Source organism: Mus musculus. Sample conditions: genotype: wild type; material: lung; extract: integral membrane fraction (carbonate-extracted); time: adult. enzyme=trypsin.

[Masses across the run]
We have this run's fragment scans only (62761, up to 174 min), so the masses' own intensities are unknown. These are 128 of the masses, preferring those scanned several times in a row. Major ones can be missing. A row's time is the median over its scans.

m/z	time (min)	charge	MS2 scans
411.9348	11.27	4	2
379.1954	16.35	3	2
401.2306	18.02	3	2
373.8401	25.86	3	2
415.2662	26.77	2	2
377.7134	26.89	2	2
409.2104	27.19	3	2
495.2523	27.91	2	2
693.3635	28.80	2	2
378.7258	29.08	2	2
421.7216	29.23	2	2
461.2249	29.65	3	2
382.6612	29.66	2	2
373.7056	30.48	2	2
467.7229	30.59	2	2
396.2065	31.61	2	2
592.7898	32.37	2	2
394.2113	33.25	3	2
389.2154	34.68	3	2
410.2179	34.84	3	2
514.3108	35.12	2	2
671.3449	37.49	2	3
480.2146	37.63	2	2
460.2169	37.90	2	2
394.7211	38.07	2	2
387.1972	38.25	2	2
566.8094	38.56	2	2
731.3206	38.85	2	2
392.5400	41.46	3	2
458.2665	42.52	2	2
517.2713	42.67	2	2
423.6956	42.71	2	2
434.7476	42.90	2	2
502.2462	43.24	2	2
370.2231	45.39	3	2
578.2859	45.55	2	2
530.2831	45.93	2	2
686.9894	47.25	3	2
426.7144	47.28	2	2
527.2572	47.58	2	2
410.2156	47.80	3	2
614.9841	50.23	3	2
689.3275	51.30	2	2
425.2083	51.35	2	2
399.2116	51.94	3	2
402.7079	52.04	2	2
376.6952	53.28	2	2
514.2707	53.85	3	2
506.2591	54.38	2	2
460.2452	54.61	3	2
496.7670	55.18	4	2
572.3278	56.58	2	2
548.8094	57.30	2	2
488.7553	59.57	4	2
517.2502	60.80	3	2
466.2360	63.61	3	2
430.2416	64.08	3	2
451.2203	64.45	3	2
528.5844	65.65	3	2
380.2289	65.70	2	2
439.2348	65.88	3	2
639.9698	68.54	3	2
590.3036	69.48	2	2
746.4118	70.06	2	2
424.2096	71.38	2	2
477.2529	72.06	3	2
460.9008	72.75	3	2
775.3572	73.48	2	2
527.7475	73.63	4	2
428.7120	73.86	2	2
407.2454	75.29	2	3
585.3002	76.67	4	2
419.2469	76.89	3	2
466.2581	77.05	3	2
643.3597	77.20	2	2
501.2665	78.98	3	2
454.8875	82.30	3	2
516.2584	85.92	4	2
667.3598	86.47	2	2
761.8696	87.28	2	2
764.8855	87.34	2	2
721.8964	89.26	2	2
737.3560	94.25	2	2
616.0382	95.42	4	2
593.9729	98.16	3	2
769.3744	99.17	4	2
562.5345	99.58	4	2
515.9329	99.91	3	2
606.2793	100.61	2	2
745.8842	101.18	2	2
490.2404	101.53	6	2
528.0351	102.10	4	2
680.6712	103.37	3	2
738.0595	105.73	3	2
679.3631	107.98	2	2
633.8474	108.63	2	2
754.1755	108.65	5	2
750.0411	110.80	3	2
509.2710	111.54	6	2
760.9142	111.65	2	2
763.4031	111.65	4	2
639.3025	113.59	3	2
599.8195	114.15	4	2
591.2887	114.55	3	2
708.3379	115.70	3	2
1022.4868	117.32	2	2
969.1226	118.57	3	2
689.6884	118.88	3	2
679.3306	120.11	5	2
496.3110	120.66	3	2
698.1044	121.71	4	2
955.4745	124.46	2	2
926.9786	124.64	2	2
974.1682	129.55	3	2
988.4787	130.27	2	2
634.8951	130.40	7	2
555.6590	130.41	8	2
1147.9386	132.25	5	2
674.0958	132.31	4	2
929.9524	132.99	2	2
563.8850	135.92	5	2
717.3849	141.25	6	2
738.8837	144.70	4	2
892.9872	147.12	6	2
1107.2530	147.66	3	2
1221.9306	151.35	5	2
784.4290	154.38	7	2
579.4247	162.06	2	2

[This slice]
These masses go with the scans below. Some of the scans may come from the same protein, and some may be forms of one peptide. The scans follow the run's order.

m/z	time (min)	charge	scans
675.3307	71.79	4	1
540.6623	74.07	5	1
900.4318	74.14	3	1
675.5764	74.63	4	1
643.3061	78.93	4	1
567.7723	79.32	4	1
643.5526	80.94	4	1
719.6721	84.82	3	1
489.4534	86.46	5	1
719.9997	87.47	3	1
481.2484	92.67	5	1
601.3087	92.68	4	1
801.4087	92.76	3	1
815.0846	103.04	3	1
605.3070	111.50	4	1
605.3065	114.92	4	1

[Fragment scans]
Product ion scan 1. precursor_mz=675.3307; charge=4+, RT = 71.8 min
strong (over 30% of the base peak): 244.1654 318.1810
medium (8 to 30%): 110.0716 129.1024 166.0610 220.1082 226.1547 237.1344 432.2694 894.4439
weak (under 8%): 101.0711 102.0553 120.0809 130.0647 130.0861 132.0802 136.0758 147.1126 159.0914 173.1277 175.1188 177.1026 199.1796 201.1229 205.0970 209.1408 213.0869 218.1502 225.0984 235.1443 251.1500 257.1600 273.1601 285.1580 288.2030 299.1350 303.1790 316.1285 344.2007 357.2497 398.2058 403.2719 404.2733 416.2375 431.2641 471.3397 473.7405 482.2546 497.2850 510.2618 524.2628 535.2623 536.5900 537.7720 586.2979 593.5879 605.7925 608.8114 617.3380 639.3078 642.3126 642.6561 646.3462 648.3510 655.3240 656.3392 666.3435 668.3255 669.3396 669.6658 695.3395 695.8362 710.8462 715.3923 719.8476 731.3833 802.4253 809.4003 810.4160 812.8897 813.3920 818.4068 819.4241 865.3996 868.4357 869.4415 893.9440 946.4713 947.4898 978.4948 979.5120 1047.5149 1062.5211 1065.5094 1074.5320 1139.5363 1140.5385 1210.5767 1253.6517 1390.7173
Possible sequences:
  KRPDFASSGQWEVYTQSNGKEQR 99%
Labelled peaks: imm(Q) (101.0711) | imm(E) (102.0553) | imm(F) (120.0809) | imm(Y) (136.0758) | imm(W) (159.0914) | y1 (175.1188) | y2 (303.1790) | b9 2+ (473.7405) | b4 (497.2850) | y9 2+ (524.2628) | b10 2+ (537.7720) | y10 2+ (605.7925) | y5 (617.3380) | y11 2+ (655.3240) | b12 2+ (695.3395) | b12 2+ iso1 (695.8362) | y12-H2O 2+ (710.8462) | b6 (715.3923) | y12 2+ (719.8476) | y6 (731.3833) | b7 (802.4253) | y13 2+ (812.8897) | y13 2+ iso1 (813.3920) | y7 (818.4068) | b9 (946.4713) | y9 (1047.5149) | b10 (1074.5320) | y10 (1210.5767)
Another precursor seems to contribute: VHPNSVHIC(cam)AVAVEYEAK, 3+, precursor 675.01. Ions: y1 (147.1126) | y2 (218.1502) | b2 (237.1344) | b5 (535.2623) | y7 (809.4003) | y9 (979.5120) | y10 (1139.5363)

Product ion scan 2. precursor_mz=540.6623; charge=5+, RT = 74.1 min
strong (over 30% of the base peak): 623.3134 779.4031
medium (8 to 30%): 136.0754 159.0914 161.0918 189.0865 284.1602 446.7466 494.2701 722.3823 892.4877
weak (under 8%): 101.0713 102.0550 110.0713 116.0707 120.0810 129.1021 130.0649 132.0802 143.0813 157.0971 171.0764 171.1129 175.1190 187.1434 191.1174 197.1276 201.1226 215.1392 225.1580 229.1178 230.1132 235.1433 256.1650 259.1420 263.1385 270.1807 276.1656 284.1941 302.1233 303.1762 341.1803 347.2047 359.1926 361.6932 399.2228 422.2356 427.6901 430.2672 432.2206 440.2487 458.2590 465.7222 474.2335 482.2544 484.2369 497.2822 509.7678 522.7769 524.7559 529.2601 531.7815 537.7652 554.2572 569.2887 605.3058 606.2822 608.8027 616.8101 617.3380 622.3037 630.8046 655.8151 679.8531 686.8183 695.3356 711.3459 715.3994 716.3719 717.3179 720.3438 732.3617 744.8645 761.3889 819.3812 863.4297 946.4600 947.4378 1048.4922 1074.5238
Compared with scan 1, the neutral mass is about 0.98 Da heavier. Recurring here: that scan's b6, b9, b10, b10 2+, b12 2+, y1, y2 and y5. Shifted by that mass, divided by the ion's charge: scan 1's y6 to 732.3617, y7 to 819.3812, y9 to 1048.4922, y9 2+ to 524.7559, y10 2+ to 606.2822.
Possible sequences:
  KRPDFASSGQWEVYTQSN(deam)GKEQR 99%
Labelled peaks: imm(Q) (101.0713) | imm(E) (102.0550) | imm(F) (120.0810) | imm(Y) (136.0754) | imm(W) (159.0914) | y1 (175.1190) | y2 (303.1762) | y3 (432.2206) | y8-NH3 2+ (465.7222) | y8 2+ (474.2335) | b4 (497.2822) | y9 2+ (524.7559) | b10-NH3 2+ (529.2601) | b10 2+ (537.7652) | y10 2+ (606.2822) | y5 (617.3380) | b11-NH3 2+ (622.3037) | b11 2+ (630.8046) | y11 2+ (655.8151) | b12-NH3 2+ (686.8183) | b12 2+ (695.3356) | y12-H2O 2+ (711.3459) | b6 (715.3994) | y12 2+ (720.3438) | y6 (732.3617) | b13 2+ (744.8645) | y7 (819.3812) | b9 (946.4600) | y8 (947.4378) | y9 (1048.4922) | b10 (1074.5238)

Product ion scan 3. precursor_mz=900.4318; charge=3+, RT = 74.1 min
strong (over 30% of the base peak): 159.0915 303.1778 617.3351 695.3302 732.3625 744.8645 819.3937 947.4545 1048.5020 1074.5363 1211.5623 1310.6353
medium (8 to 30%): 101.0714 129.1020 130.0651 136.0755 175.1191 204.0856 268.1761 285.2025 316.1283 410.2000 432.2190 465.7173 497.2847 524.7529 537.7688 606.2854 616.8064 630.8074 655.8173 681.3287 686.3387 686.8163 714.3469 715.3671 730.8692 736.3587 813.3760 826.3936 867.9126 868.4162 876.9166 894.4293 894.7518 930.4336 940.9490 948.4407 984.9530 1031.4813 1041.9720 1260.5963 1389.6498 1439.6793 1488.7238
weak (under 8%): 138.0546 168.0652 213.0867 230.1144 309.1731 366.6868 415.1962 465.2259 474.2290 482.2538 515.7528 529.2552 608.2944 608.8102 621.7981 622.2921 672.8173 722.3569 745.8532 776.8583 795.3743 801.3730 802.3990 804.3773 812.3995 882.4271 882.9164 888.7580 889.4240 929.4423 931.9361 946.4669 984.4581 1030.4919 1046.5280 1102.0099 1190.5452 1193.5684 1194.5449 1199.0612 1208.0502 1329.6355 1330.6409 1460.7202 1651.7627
The same neutral mass as scan 2, at another charge and at about the same time. Shared peaks include that scan's y6, y7, y8, y8 2+, y9, y9 2+, y10 2+ and y11 2+.
Possible sequences:
  KRPDFASSGQWEVYTQSN(deam)GKEQR 99%
Labelled peaks: imm(Q) (101.0714) | imm(Y) (136.0755) | imm(W) (159.0915) | y1 (175.1191) | int(PD) (213.0867) | int(TQ) (230.1144) | b2-NH3 (268.1761) | b2 (285.2025) | y2 (303.1778) | y5 2+ (309.1731) | int(WE) (316.1283) | y6 2+ (366.6868) | y7 2+ (410.2000) | y3-NH3 (415.1962) | y3 (432.2190) | b9-NH3 2+ (465.2259) | y8-NH3 2+ (465.7173) | y8 2+ (474.2290) | b4 (497.2847) | y9-H2O 2+ (515.7528) | y9 2+ (524.7529) | b10-NH3 2+ (529.2552) | b10 2+ (537.7688) | y10 2+ (606.2854) | y5 (617.3351) | b11-H2O 2+ (621.7981) | b11-NH3 2+ (622.2921) | b11 2+ (630.8074) | y11 2+ (655.8173) | b12-NH3 2+ (686.8163) | b12 2+ (695.3302) | y6-H2O (714.3469) | y6 (732.3625) | b13-NH3 2+ (736.3587) | b13 2+ (744.8645) | y7-H2O (801.3730) | y13-H2O 2+ (804.3773) | y13 2+ (813.3760) | y7 (819.3937) | b14 2+ (826.3936) | b15-H2O 2+ (867.9126) | b15-NH3 2+ (868.4162) | b15 2+ (876.9166) | precursor-H2O 3+ (894.4293) | precursor-NH3 3+ (894.7518) | b9-NH3 (929.4423) | y8-NH3 (930.4336) | b16-H2O 2+ (931.9361) | b16 2+ (940.9490) | b9 (946.4669) | y8 (947.4545) | b17 2+ (984.4581) | b17 2+ iso1 (984.9530) | y9-H2O (1030.4919) | y9-NH3 (1031.4813) | b18 2+ (1041.9720) | y9 (1048.5020) | b10 (1074.5363) | y19 2+ (1102.0099) | b21-NH3 2+ (1190.5452) | y10-H2O (1193.5684) | y10-NH3 (1194.5449) | b21 2+ (1199.0612) | y21 2+ (1208.0502) | y10 (1211.5623) | b11 (1260.5963) | y11 (1310.6353) | b12 (1389.6498) | y12 (1439.6793) | a13 (1460.7202) | b13 (1488.7238) | b14 (1651.7627)

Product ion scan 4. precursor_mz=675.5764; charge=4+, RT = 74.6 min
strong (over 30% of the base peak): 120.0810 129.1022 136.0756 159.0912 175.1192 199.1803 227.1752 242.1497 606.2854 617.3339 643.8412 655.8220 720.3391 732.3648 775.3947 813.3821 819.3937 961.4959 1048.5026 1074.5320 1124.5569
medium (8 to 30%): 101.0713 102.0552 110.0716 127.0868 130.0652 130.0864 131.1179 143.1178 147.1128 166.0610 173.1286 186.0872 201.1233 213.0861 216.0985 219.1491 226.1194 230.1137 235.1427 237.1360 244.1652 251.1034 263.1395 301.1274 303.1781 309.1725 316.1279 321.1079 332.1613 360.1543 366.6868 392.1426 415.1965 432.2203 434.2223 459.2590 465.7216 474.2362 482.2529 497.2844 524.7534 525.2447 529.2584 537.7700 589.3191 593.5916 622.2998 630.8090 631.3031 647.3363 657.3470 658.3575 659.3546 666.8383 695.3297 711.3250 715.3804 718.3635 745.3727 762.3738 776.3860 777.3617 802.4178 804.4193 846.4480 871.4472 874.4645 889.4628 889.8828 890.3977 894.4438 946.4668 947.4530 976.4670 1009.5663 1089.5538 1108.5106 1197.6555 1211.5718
The same neutral mass as scan 2, in a different charge state. The peaks in common include that scan's y7, y8, y8 2+, y9, y9 2+, y10 2+, y11 2+ and y12 2+.
Possible sequences:
  KRPDFASSGQWEVYTQSN(deam)GKEQR 99%
Labelled peaks: imm(Q) (101.0713) | imm(E) (102.0552) | imm(F) (120.0810) | imm(Y) (136.0756) | imm(W) (159.0912) | y1 (175.1192) | int(GQ) (186.0872) | int(PD) (213.0861) | int(QS) (216.0985) | int(TQ) (230.1137) | int(VY-CO) (235.1427) | int(VY) (263.1395) | y2 (303.1781) | y5 2+ (309.1725) | int(WE) (316.1279) | int(PDF) (360.1543) | y6 2+ (366.6868) | y3-NH3 (415.1965) | y3 (432.2203) | y8-NH3 2+ (465.7216) | y8 2+ (474.2362) | b4 (497.2844) | y9 2+ (524.7534) | b10-NH3 2+ (529.2584) | b10 2+ (537.7700) | y10 2+ (606.2854) | y5 (617.3339) | b11-NH3 2+ (622.2998) | b11 2+ (630.8090) | y11 2+ (655.8220) | b12 2+ (695.3297) | b6 (715.3804) | y12 2+ (720.3391) | y6 (732.3648) | b7 (802.4178) | y13 2+ (813.3821) | y7 (819.3937) | b8-H2O (871.4472) | b8 (889.4628) | b9 (946.4668) | y8 (947.4530) | y9 (1048.5026) | b10 (1074.5320) | y10 (1211.5718)

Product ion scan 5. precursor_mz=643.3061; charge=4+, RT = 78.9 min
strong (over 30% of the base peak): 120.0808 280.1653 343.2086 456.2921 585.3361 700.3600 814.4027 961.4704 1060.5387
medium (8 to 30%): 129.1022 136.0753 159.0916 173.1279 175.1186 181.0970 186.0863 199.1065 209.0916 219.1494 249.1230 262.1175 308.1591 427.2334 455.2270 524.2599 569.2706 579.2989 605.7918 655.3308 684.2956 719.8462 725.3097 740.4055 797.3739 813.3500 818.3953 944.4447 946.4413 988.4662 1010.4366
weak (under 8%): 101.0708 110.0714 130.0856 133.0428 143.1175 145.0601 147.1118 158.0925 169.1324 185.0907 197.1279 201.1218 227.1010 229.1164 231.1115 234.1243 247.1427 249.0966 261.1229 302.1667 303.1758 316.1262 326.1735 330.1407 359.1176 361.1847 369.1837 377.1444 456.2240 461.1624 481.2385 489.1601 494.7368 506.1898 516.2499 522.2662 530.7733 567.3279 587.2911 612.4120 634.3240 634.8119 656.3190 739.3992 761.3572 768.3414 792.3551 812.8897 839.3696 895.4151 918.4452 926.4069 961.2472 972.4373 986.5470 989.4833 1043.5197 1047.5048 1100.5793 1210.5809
Against scan 1, the neutral mass is about 128.10 Da lighter. The peaks in common include scan 1's y2, y9, y9 2+, y10, y10 2+, y11 2+, y12 2+ and y13 2+. Moved by the same mass: that scan's b4 to 369.1837 (b3 here), b6 to 587.2911 (b5 here), b10 to 946.4413 (b9 here).
Possible sequences:
  RPDFASSGQWEVYTQSNGKEQR 99%
Labelled peaks: imm(Q) (101.0708) | imm(F) (120.0808) | imm(Y) (136.0753) | y1-NH3 (158.0925) | imm(W) (159.0916) | y1 (175.1186) | y2 (303.1758) | b3 (369.1837) | b4 (516.2499) | y9 2+ (524.2599) | b5 (587.2911) | y10 2+ (605.7918) | y11 2+ (655.3308) | b6-H2O (656.3190) | y12 2+ (719.8462) | b7 (761.3572) | y13 2+ (812.8897) | b8 (818.3953) | a9 (918.4452) | b9 (946.4413) | y9 (1047.5048) | y10 (1210.5809)

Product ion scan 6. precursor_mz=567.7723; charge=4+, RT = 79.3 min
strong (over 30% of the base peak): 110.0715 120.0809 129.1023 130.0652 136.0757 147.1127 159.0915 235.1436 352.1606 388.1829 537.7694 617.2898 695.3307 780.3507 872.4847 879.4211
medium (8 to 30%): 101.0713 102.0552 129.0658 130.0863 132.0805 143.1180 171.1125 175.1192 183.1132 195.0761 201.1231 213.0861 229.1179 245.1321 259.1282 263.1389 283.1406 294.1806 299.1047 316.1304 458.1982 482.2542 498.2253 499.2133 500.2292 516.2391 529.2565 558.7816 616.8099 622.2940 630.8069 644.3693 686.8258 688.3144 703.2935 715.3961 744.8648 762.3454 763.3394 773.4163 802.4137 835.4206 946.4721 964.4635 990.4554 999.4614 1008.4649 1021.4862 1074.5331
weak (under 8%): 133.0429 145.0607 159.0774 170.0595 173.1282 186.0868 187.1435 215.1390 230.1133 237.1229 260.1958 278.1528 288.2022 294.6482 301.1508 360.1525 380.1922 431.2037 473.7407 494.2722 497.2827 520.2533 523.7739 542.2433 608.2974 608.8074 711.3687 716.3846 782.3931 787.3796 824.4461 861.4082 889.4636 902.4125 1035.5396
Compared with scan 1, this peptide measures about 430.23 Da lighter. The peaks in common include scan 1's b4, b7, b9, b9 2+, b10, b10 2+ and b12 2+. Shifted by that mass: scan 1's y6 to 301.1508 (y3 here), y7 to 388.1829 (y4 here), y9 to 617.2898 (y6 here), y10 to 780.3507 (y7 here).
Possible sequences:
  KRPDFASSGQWEVYTQSN(-nh3)GK 70%
  another sequence or form 30%
Labelled peaks: imm(Q) (101.0713) | imm(E) (102.0552) | imm(F) (120.0809) | y1-H2O (129.1023) | y1-NH3 (130.0863) | imm(Y) (136.0757) | int(SG) (145.0607) | y1 (147.1127) | int(AS) (159.0774) | imm(W) (159.0915) | int(GQ) (186.0868) | int(EV-CO) (201.1231) | int(PD) (213.0861) | int(EV) (229.1179) | int(TQ) (230.1133) | int(VY-CO) (235.1436) | int(VY) (263.1389) | y3-H2O (283.1406) | y3 (301.1508) | int(WE) (316.1304) | int(PDF) (360.1525) | y4 (388.1829) | y8-H2O 2+ (431.2037) | b9 2+ (473.7407) | b4 (497.2827) | y5-H2O (498.2253) | y5-NH3 (499.2133) | y5 (516.2391) | b10-NH3 2+ (529.2565) | b10 2+ (537.7694) | y6 (617.2898) | b11-NH3 2+ (622.2940) | b11 2+ (630.8069) | b12 2+ (695.3307) | b13 2+ (744.8648) | y7-H2O (762.3454) | y7 (780.3507) | b7 (802.4137) | y8-H2O (861.4082) | y8 (879.4211) | b9 (946.4721) | y9-H2O (990.4554) | y9 (1008.4649) | b10 (1074.5331)

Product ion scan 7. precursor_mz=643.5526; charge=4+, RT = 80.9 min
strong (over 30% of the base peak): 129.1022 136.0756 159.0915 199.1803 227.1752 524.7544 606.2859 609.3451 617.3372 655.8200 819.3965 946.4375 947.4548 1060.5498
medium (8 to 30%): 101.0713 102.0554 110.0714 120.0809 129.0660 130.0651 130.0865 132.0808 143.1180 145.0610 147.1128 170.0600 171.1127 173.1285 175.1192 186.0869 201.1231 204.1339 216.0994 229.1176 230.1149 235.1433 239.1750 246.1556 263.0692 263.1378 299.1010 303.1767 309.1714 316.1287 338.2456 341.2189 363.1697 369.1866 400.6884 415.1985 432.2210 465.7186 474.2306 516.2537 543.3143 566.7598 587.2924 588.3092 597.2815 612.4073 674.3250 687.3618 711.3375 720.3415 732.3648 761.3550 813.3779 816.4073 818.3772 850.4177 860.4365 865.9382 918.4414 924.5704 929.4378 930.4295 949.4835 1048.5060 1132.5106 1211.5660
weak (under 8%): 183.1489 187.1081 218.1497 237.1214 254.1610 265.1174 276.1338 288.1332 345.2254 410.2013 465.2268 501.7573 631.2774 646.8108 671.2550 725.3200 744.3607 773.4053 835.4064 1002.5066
Compared with scan 5, the neutral mass is about 0.99 Da heavier. Shared peaks include that scan's b3, b4, b5, b7, b8, b9, y1 and y2. Moved by the same mass, divided by the ion's charge: that scan's y9 to 1048.5060, y9 2+ to 524.7544, y10 to 1211.5660, y10 2+ to 606.2859, y11 2+ to 655.8200.
Possible sequences:
  RPDFASSGQWEVYTQSN(deam)GKEQR 99%
Labelled peaks: imm(Q) (101.0713) | imm(E) (102.0554) | imm(F) (120.0809) | imm(Y) (136.0756) | int(SG) (145.0610) | imm(W) (159.0915) | y1 (175.1192) | int(GQ) (186.0869) | int(EV-CO) (201.1231) | int(QS) (216.0994) | int(EV) (229.1176) | int(TQ) (230.1149) | int(VY-CO) (235.1433) | int(YT-CO) (237.1214) | b2 (254.1610) | int(VY) (263.1378) | int(YT) (265.1174) | int(WE-CO) (288.1332) | y2 (303.1767) | y5 2+ (309.1714) | int(WE) (316.1287) | b3 (369.1866) | b8-H2O 2+ (400.6884) | y7 2+ (410.2013) | y3-NH3 (415.1985) | y3 (432.2210) | y8-H2O 2+ (465.2268) | y8-NH3 2+ (465.7186) | y8 2+ (474.2306) | b4 (516.2537) | y9 2+ (524.7544) | b10 2+ (566.7598) | b5 (587.2924) | y10-H2O 2+ (597.2815) | y10 2+ (606.2859) | y5 (617.3372) | b11 2+ (631.2774) | y11-H2O 2+ (646.8108) | y11 2+ (655.8200) | b6 (674.3250) | y12-H2O 2+ (711.3375) | y12 2+ (720.3415) | y6 (732.3648) | b7 (761.3550) | y13 2+ (813.3779) | b8 (818.3772) | y7 (819.3965) | a9 (918.4414) | y8-H2O (929.4378) | y8-NH3 (930.4295) | b9 (946.4375) | y8 (947.4548) | y9 (1048.5060) | b10 (1132.5106) | y10 (1211.5660)

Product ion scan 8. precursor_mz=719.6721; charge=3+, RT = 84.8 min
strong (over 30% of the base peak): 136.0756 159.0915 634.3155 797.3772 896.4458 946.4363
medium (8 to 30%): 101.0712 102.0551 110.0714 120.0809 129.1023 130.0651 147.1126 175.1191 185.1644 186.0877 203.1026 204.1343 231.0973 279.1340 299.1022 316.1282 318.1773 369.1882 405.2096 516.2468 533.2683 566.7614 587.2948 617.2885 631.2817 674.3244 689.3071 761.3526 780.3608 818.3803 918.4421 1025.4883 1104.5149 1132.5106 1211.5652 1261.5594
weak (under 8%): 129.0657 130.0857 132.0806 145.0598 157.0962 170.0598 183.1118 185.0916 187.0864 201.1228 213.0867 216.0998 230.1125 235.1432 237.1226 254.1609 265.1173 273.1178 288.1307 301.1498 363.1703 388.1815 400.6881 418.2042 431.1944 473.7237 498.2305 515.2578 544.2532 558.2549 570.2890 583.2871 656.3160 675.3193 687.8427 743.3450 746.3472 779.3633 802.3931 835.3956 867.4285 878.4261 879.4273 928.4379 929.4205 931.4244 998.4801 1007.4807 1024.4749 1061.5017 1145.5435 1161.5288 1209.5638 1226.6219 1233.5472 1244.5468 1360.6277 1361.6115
Compared with scan 5, the neutral mass is about 413.20 Da lighter. Recurring here: that scan's b3, b5, b7, b8 and b9. Shifted by that mass: scan 5's y9 to 634.3155 (y6 here), y10 to 797.3772 (y7 here).
Possible sequences:
  RPDFASSGQWEVYTQSNGK 99%
Labelled peaks: imm(Q) (101.0712) | imm(E) (102.0551) | imm(F) (120.0809) | y1-H2O (129.1023) | y1-NH3 (130.0857) | imm(Y) (136.0756) | int(SG) (145.0598) | y1 (147.1126) | imm(W) (159.0915) | int(PD-CO) (185.0916) | int(GQ) (186.0877) | y2 (204.1343) | int(PD) (213.0867) | int(QS) (216.0998) | int(TQ) (230.1125) | int(YT-CO) (237.1226) | b2 (254.1609) | int(YT) (265.1173) | int(SGQ) (273.1178) | y3-NH3 (301.1498) | int(WE) (316.1282) | y3 (318.1773) | b3 (369.1882) | y4-NH3 (388.1815) | b8-H2O 2+ (400.6881) | y4 (405.2096) | int(PDFA) (431.1944) | b9 2+ (473.7237) | y5-H2O (515.2578) | y5 (533.2683) | b10 2+ (566.7614) | b5 (587.2948) | y6-NH3 (617.2885) | b11 2+ (631.2817) | y6 (634.3155) | b6-H2O (656.3160) | b6 (674.3244) | b7-H2O (743.3450) | b7 (761.3526) | y7-H2O (779.3633) | y7 (797.3772) | b8 (818.3803) | y8-NH3 (879.4273) | y8 (896.4458) | a9 (918.4421) | b9 (946.4363) | y9-H2O (1007.4807) | y9 (1025.4883) | a10 (1104.5149) | b10 (1132.5106) | y10 (1211.5652) | b11 (1261.5594) | b12 (1360.6277)

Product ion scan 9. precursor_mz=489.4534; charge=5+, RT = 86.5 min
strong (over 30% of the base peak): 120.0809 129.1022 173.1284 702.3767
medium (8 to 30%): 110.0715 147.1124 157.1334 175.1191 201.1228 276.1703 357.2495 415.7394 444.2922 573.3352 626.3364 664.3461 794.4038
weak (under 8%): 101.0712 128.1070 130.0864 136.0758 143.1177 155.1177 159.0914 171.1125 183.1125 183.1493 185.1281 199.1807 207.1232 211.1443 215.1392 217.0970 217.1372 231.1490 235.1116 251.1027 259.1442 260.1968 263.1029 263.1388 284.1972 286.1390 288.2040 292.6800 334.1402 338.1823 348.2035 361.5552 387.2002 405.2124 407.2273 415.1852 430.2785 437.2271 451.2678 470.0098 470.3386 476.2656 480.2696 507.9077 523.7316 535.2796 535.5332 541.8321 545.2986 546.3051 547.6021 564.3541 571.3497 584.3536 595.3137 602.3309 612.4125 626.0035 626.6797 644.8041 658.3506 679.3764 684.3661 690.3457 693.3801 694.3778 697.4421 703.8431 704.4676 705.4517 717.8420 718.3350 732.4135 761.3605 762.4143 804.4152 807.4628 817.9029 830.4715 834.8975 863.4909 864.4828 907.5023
Possible sequences: unassigned

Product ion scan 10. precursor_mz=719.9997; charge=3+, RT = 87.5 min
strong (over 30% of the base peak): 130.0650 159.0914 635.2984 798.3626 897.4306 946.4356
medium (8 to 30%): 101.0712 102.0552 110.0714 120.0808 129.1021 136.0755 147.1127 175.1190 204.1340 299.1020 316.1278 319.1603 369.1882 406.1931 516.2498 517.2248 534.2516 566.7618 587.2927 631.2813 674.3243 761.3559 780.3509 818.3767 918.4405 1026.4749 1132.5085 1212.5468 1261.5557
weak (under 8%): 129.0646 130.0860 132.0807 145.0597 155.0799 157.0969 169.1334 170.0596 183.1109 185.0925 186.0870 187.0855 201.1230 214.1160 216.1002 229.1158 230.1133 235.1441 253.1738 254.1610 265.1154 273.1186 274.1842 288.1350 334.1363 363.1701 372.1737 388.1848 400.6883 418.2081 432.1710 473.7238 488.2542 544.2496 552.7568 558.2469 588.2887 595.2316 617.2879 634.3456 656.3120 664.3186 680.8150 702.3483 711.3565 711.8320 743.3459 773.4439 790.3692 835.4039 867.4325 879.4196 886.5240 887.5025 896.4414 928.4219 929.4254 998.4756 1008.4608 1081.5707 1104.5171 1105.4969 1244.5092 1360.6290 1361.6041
Relative to scan 8, the neutral mass is about 0.98 Da heavier. The peaks in common include that scan's b9 2+, b10, b10 2+, b11, b11 2+, b12, y1 and y2. Shifted by that mass: scan 8's y3 to 319.1603, y4 to 406.1931, y5 to 534.2516, y6 to 635.2984, y7 to 798.3626.
Possible sequences:
  RPDFASSGQWEVYTQSN(deam)GK 99%
Labelled peaks: imm(Q) (101.0712) | imm(E) (102.0552) | imm(F) (120.0808) | y1-H2O (129.1021) | y1-NH3 (130.0860) | imm(Y) (136.0755) | int(SG) (145.0597) | y1 (147.1127) | imm(W) (159.0914) | int(GQ) (186.0870) | int(EV-CO) (201.1230) | y2 (204.1340) | int(EV) (229.1158) | int(TQ) (230.1133) | b2 (254.1610) | int(YT) (265.1154) | int(SGQ) (273.1186) | int(WE-CO) (288.1350) | int(WE) (316.1278) | y3 (319.1603) | int(DFA) (334.1363) | b3 (369.1882) | b7-H2O 2+ (372.1737) | y4-H2O (388.1848) | b8-H2O 2+ (400.6883) | y4 (406.1931) | int(TQSN(deam)) (432.1710) | b9 2+ (473.7238) | y5-NH3 (517.2248) | y5 (534.2516) | b10-NH3 2+ (558.2469) | b10 2+ (566.7618) | b5 (587.2927) | y6-H2O (617.2879) | b11 2+ (631.2813) | y6 (635.2984) | b6-H2O (656.3120) | b6 (674.3243) | b12 2+ (680.8150) | b7-H2O (743.3459) | b7 (761.3559) | y7-H2O (780.3509) | y7 (798.3626) | b8 (818.3767) | y8-H2O (879.4196) | y8 (897.4306) | a9 (918.4405) | b9-H2O (928.4219) | b9-H2O iso1 (929.4254) | b9 (946.4356) | y9-H2O (1008.4608) | y9 (1026.4749) | a10 (1104.5171) | b10 (1132.5085) | y10 (1212.5468) | b11 (1261.5557) | b12 (1360.6290)

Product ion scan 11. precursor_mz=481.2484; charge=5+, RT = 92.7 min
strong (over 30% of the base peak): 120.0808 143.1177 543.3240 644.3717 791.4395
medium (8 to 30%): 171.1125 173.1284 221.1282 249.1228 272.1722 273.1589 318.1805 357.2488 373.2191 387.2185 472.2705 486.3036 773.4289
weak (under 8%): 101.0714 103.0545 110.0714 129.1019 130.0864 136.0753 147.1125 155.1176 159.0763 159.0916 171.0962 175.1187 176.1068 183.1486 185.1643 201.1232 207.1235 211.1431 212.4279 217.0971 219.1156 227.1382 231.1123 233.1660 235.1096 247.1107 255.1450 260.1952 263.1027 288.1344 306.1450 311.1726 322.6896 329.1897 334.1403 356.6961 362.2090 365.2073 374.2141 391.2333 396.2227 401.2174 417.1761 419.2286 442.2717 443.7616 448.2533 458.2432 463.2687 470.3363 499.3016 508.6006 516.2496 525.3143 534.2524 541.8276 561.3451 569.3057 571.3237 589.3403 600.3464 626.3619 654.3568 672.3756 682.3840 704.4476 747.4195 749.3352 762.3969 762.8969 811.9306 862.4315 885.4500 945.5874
Possible sequences:
  TVFDAVM(ox)VC(cam)SGHHIQPHLPLK 98%
Labelled peaks: imm(Q) (101.0714) | imm(H) (110.0714) | imm(F) (120.0808) | y1-H2O (129.1019) | y1-NH3 (130.0864) | y1 (147.1125) | a2 (173.1284) | b2 (201.1232) | y2 (260.1952) | int(FDA) (334.1403) | y3 (357.2488) | y4 (470.3363) | y13 3+ (508.6006) | b5-H2O (516.2496) | b5 (534.2524) | y9 2+ (541.8276) | y12 2+ (682.3840) | y6 (704.4476) | y13 2+ (762.3969) | y13 2+ iso1 (762.8969) | y14 2+ (811.9306) | y15 2+ (885.4500) | y8 (945.5874)
Another precursor seems to contribute: GLFTGLTPR, 2+, precursor 481.28. Ions: b2 (171.1125) | y1 (175.1187) | y2 (272.1722) | b3 (318.1805) | y3 (373.2191) | b4 (419.2286) | y4 (486.3036) | y5 (543.3240) | y6 (644.3717) | y7 (791.4395)

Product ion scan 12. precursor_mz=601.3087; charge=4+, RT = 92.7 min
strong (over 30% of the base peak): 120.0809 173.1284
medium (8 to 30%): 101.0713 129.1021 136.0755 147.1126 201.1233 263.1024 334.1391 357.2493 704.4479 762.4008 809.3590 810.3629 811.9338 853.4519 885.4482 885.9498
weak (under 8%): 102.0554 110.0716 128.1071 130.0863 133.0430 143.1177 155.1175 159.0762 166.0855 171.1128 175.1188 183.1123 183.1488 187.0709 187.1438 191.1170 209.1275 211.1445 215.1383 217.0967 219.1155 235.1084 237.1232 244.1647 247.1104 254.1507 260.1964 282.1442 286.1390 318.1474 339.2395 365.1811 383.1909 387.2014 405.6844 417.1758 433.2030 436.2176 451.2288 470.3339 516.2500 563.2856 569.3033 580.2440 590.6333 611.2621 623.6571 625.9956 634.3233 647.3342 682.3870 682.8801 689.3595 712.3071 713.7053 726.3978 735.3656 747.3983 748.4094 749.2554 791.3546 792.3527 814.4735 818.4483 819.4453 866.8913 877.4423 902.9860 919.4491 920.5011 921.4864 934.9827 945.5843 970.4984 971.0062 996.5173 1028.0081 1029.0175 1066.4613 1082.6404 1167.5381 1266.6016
Same neutral mass as scan 11, at another charge and at about the same time. Shared peaks include scan 11's y3, y4, y6, y8, y12 2+, y13 2+, y14 2+ and y15 2+.
Possible sequences:
  TVFDAVM(ox)VC(cam)SGHHIQPHLPLK 99%
Labelled peaks: imm(Q) (101.0713) | imm(H) (110.0716) | imm(F) (120.0809) | y1-H2O (129.1021) | y1-NH3 (130.0863) | imm(C(cam)) (133.0430) | int(AV-CO) (143.1177) | y1 (147.1126) | int(DA-CO) (159.0762) | int(AV) (171.1128) | a2 (173.1284) | b2-H2O (183.1123) | int(LP-CO) (183.1488) | int(DA) (187.0709) | b2 (201.1233) | int(LP) (211.1445) | int(VM(ox)-CO) (219.1155) | int(FD-CO) (235.1084) | int(VM(ox)) (247.1104) | y2 (260.1964) | int(FD) (263.1024) | int(DAV) (286.1390) | int(AVM(ox)) (318.1474) | int(FDA) (334.1391) | y3-H2O (339.2395) | y3 (357.2493) | y4 (470.3339) | b5-H2O (516.2500) | y15 3+ (590.6333) | y16 3+ (623.6571) | y17 3+ (647.3342) | y12 2+ (682.3870) | y6 (704.4479) | y13 2+ (762.4008) | y14 2+ (811.9338) | y15-CH4SO 2+ (853.4519) | y15 2+ (885.4482) | y15 2+ iso1 (885.9498) | y16-CH4SO 2+ (902.9860) | y16 2+ (934.9827) | y8 (945.5843) | y17 2+ (970.4984) | y17 2+ iso1 (971.0062) | y18 2+ (1028.0081) | y9 (1082.6404)

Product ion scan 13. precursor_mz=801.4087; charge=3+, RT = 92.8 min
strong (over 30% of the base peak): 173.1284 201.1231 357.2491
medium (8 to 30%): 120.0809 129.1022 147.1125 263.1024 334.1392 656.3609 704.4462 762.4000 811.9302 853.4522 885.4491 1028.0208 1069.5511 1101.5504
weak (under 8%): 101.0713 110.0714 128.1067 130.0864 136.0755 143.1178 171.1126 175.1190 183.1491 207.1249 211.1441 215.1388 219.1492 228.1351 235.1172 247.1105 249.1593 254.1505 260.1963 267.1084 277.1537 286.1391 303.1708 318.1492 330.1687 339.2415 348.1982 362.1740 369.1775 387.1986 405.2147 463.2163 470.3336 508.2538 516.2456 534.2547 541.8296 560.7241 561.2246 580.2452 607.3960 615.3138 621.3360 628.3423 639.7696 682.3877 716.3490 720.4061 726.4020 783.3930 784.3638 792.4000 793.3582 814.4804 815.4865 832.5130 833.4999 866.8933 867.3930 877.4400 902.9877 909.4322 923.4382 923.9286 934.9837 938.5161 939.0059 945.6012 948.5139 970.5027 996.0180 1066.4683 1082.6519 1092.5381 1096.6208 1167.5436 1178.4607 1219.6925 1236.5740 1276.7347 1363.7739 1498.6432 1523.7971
Same neutral mass as scan 11, at another charge and at about the same time. Shared peaks include that scan's y4, y6, y8, y9 2+, y12 2+, y13 2+, y14 2+ and y15 2+.
Possible sequences:
  TVFDAVM(ox)VC(cam)SGHHIQPHLPLK 99%
Labelled peaks: imm(Q) (101.0713) | imm(H) (110.0714) | imm(F) (120.0809) | y1-H2O (129.1022) | y1-NH3 (130.0864) | int(AV-CO) (143.1178) | y1 (147.1125) | int(AV) (171.1126) | a2 (173.1284) | int(LP-CO) (183.1491) | b2 (201.1231) | int(PH-CO) (207.1249) | int(LP) (211.1441) | int(PH) (235.1172) | int(VM(ox)) (247.1105) | y2 (260.1963) | int(FD) (263.1024) | int(DAV) (286.1391) | int(AVM(ox)) (318.1492) | int(FDA) (334.1392) | y3-H2O (339.2415) | b3 (348.1982) | y3 (357.2491) | int(VFD) (362.1740) | b4 (463.2163) | y4 (470.3336) | b5-H2O (516.2456) | b5 (534.2547) | y9 2+ (541.8296) | y5 (607.3960) | b6-H2O (615.3138) | y12 2+ (682.3877) | y6 (704.4462) | y13 2+ (762.4000) | y14 2+ (811.9302) | y7-NH3 (815.4865) | y7 (832.5130) | y15-CH4SO 2+ (853.4522) | y15 2+ (885.4491) | y16-CH4SO 2+ (902.9877) | y16 2+ (934.9837) | y8 (945.6012) | y17 2+ (970.5027) | y18-CH4SO 2+ (996.0180) | y18 2+ (1028.0208) | y19-CH4SO 2+ (1069.5511) | y9 (1082.6519) | y19-H2O 2+ (1092.5381) | y19 2+ (1101.5504) | y10 (1219.6925) | y11 (1276.7347) | y12 (1363.7739) | y13 (1523.7971)

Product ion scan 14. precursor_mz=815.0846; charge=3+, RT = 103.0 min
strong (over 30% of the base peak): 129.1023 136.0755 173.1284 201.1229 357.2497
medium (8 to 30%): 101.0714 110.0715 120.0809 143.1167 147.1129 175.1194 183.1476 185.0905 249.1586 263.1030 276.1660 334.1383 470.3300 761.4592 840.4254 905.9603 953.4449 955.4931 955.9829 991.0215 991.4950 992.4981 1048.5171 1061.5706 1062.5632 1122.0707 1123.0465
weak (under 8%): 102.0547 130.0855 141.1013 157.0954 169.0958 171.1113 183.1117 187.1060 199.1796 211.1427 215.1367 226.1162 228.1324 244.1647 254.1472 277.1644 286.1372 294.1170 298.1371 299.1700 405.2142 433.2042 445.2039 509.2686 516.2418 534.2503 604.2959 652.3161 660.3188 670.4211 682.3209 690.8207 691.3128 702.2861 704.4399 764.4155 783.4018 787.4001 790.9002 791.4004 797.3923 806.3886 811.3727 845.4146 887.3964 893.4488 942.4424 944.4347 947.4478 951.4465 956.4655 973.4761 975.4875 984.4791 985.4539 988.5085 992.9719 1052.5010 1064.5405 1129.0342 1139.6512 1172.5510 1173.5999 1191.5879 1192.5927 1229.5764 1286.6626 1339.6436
Possible sequences:
  TVFDAVMVC(cam)SGHH(cam)IQPHLPLK 35%
  TVFDAVMVC(cam)SGHHIQPH(cam)LPLK 25%
  TVFDAVMVC(cam)SGH(cam)HIQPHLPLK 5%
  another sequence or form 35%
Labelled peaks under the best match: imm(Q) (101.0714) | imm(H) (110.0715) | imm(F) (120.0809) | y1-H2O (129.1023) | y1-NH3 (130.0855) | y1 (147.1129) | a2 (173.1284) | b2-H2O (183.1117) | b2 (201.1229) | int(DAV) (286.1372) | int(FDA) (334.1383) | y3 (357.2497) | int(VFDA) (433.2042) | b4-H2O (445.2039) | y4 (470.3300) | b5-H2O (516.2418) | b5 (534.2503) | y6 (704.4399) | y13 2+ (790.9002) | y13 2+ iso1 (791.4004) | b14 2+ (806.3886) | b8-H2O (845.4146) | y15 2+ (905.9603) | y16 2+ (955.4931) | y17 2+ (991.0215) | y18 2+ (1048.5171) | y19 2+ (1122.0707) | y9 (1139.6512)

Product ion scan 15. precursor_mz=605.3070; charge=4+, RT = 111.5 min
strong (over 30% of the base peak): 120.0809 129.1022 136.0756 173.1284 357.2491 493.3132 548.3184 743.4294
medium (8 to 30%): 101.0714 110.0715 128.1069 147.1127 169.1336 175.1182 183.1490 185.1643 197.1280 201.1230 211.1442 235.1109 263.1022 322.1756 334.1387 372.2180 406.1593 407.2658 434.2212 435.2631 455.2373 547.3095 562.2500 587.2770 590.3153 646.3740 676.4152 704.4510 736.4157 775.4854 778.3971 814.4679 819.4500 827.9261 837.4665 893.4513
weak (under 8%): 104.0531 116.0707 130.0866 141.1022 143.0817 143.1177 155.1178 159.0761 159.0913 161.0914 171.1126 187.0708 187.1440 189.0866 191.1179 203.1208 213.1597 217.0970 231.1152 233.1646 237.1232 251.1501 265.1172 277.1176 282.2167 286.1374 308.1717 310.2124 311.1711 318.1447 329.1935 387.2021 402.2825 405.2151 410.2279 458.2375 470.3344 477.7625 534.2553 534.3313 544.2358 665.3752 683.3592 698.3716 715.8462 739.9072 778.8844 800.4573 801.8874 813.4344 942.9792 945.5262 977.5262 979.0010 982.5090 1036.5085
Possible sequences:
  TVFDAVMVC(cam)SGH(ox)H(ox)IQPHLPLK 20%
  TVFDAVMVC(cam)SGH(ox)HIQP(ox)HLPLK 5%
  TVFDAVMVC(cam)SGHH(ox)IQP(ox)HLPLK 5%
  TVFDAVMVC(cam)SGHHIQP(ox)H(ox)LPLK 5%
  another sequence or form 65%
Labelled peaks under the best match: imm(Q) (101.0714) | imm(M) (104.0531) | imm(H) (110.0715) | imm(F) (120.0809) | y1-H2O (129.1022) | y1-NH3 (130.0866) | y1 (147.1127) | a2 (173.1284) | b2 (201.1230) | int(DAV) (286.1374) | int(FDA) (334.1387) | y3 (357.2491) | y4 (470.3344) | b5 (534.2553) | y12 2+ (698.3716) | y6 (704.4510) | y13 2+ (778.3971) | y14 2+ (827.9261) | y15 2+ (893.4513) | y16 2+ (942.9792)

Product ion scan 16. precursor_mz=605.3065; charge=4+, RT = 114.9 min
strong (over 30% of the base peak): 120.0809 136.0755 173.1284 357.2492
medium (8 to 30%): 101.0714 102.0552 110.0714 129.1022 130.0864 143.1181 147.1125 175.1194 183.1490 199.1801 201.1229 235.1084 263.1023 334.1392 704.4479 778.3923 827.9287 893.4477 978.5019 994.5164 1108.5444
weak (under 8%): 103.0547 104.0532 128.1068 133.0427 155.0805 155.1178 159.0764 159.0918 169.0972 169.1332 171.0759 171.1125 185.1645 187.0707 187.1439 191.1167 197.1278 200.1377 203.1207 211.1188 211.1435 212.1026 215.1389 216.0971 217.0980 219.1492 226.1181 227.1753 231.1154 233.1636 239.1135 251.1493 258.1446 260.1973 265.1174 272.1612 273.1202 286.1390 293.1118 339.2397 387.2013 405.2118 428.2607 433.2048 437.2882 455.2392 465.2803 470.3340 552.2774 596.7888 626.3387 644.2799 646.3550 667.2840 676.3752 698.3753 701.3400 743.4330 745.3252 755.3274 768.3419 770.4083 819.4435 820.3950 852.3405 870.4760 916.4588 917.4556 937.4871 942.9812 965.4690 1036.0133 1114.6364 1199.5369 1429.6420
Possible sequences:
  TVFDAVMVC(cam)SGH(ox)H(ox)IQPHLPLK 30%
  TVFDAVMVC(cam)SGHH(ox)IQP(ox)HLPLK 20%
  TVFDAVMVC(cam)SGHHIQP(ox)H(ox)LPLK 15%
  TVFDAVMVC(cam)SGHH(ox)IQPH(ox)LPLK 5%
  another sequence or form 30%
Labelled peaks under the best match: imm(Q) (101.0714) | imm(M) (104.0532) | imm(H) (110.0714) | imm(F) (120.0809) | y1-H2O (129.1022) | y1-NH3 (130.0864) | imm(C(cam)) (133.0427) | int(AV-CO) (143.1181) | y1 (147.1125) | int(DA-CO) (159.0764) | int(AV) (171.1125) | a2 (173.1284) | int(LP-CO) (183.1490) | int(DA) (187.0707) | b2 (201.1229) | int(VM-CO) (203.1207) | int(LP) (211.1435) | int(QP) (226.1181) | int(VM) (231.1154) | int(FD-CO) (235.1084) | int(HL) (251.1493) | y2 (260.1973) | int(FD) (263.1023) | int(DAV) (286.1390) | int(FDA) (334.1392) | y3-H2O (339.2397) | y3 (357.2492) | int(VFDA) (433.2048) | y4 (470.3340) | y11-NH3 2+ (646.3550) | y12 2+ (698.3753) | y6 (704.4479) | y13 2+ (778.3923) | y14 2+ (827.9287) | y15 2+ (893.4477) | y16 2+ (942.9812) | y17 2+ (978.5019) | y18 2+ (1036.0133)

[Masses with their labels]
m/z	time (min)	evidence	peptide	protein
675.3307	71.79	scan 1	KRPDFASSGQWEVYTQSNGKEQR	Fmo2
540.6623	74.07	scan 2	KRPDFASSGQWEVYTQSN(deam)GKEQR	Fmo2
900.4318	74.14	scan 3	KRPDFASSGQWEVYTQSN(deam)GKEQR	Fmo2
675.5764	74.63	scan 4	KRPDFASSGQWEVYTQSN(deam)GKEQR	Fmo2
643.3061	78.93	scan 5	RPDFASSGQWEVYTQSNGKEQR	Fmo2
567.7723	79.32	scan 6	KRPDFASSGQWEVYTQSN(-nh3)GK (uncertain)	Fmo2, if the peptide is right
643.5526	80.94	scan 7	RPDFASSGQWEVYTQSN(deam)GKEQR	Fmo2
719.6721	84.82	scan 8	RPDFASSGQWEVYTQSNGK	Fmo2
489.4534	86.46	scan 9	no label	-
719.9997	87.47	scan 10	RPDFASSGQWEVYTQSN(deam)GK	Fmo2
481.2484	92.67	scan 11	TVFDAVM(ox)VC(cam)SGHHIQPHLPLK	Fmo2
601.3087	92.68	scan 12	TVFDAVM(ox)VC(cam)SGHHIQPHLPLK	Fmo2
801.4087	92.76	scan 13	TVFDAVM(ox)VC(cam)SGHHIQPHLPLK	Fmo2
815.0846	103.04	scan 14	TVFDAVMVC(cam)SGHH(cam)IQPHLPLK (only a guess)	Fmo2, if the peptide is right
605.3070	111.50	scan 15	TVFDAVMVC(cam)SGH(ox)H(ox)IQPHLPLK (only a guess)	Fmo2, if the peptide is right
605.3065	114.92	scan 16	TVFDAVMVC(cam)SGH(ox)H(ox)IQPHLPLK (only a guess)	Fmo2, if the peptide is right

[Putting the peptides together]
- Scans 1, 2, 3, 4, 5, 7, 8, 10, 11, 12 and 13: 4 peptides of Dimethylaniline monooxygenase [N-oxide-forming] 2 (Fmo2, Q8K2I3). These scans cover residues 115-158 of its 535 residues. Scans 6, 14, 15 and 16 may belong here too.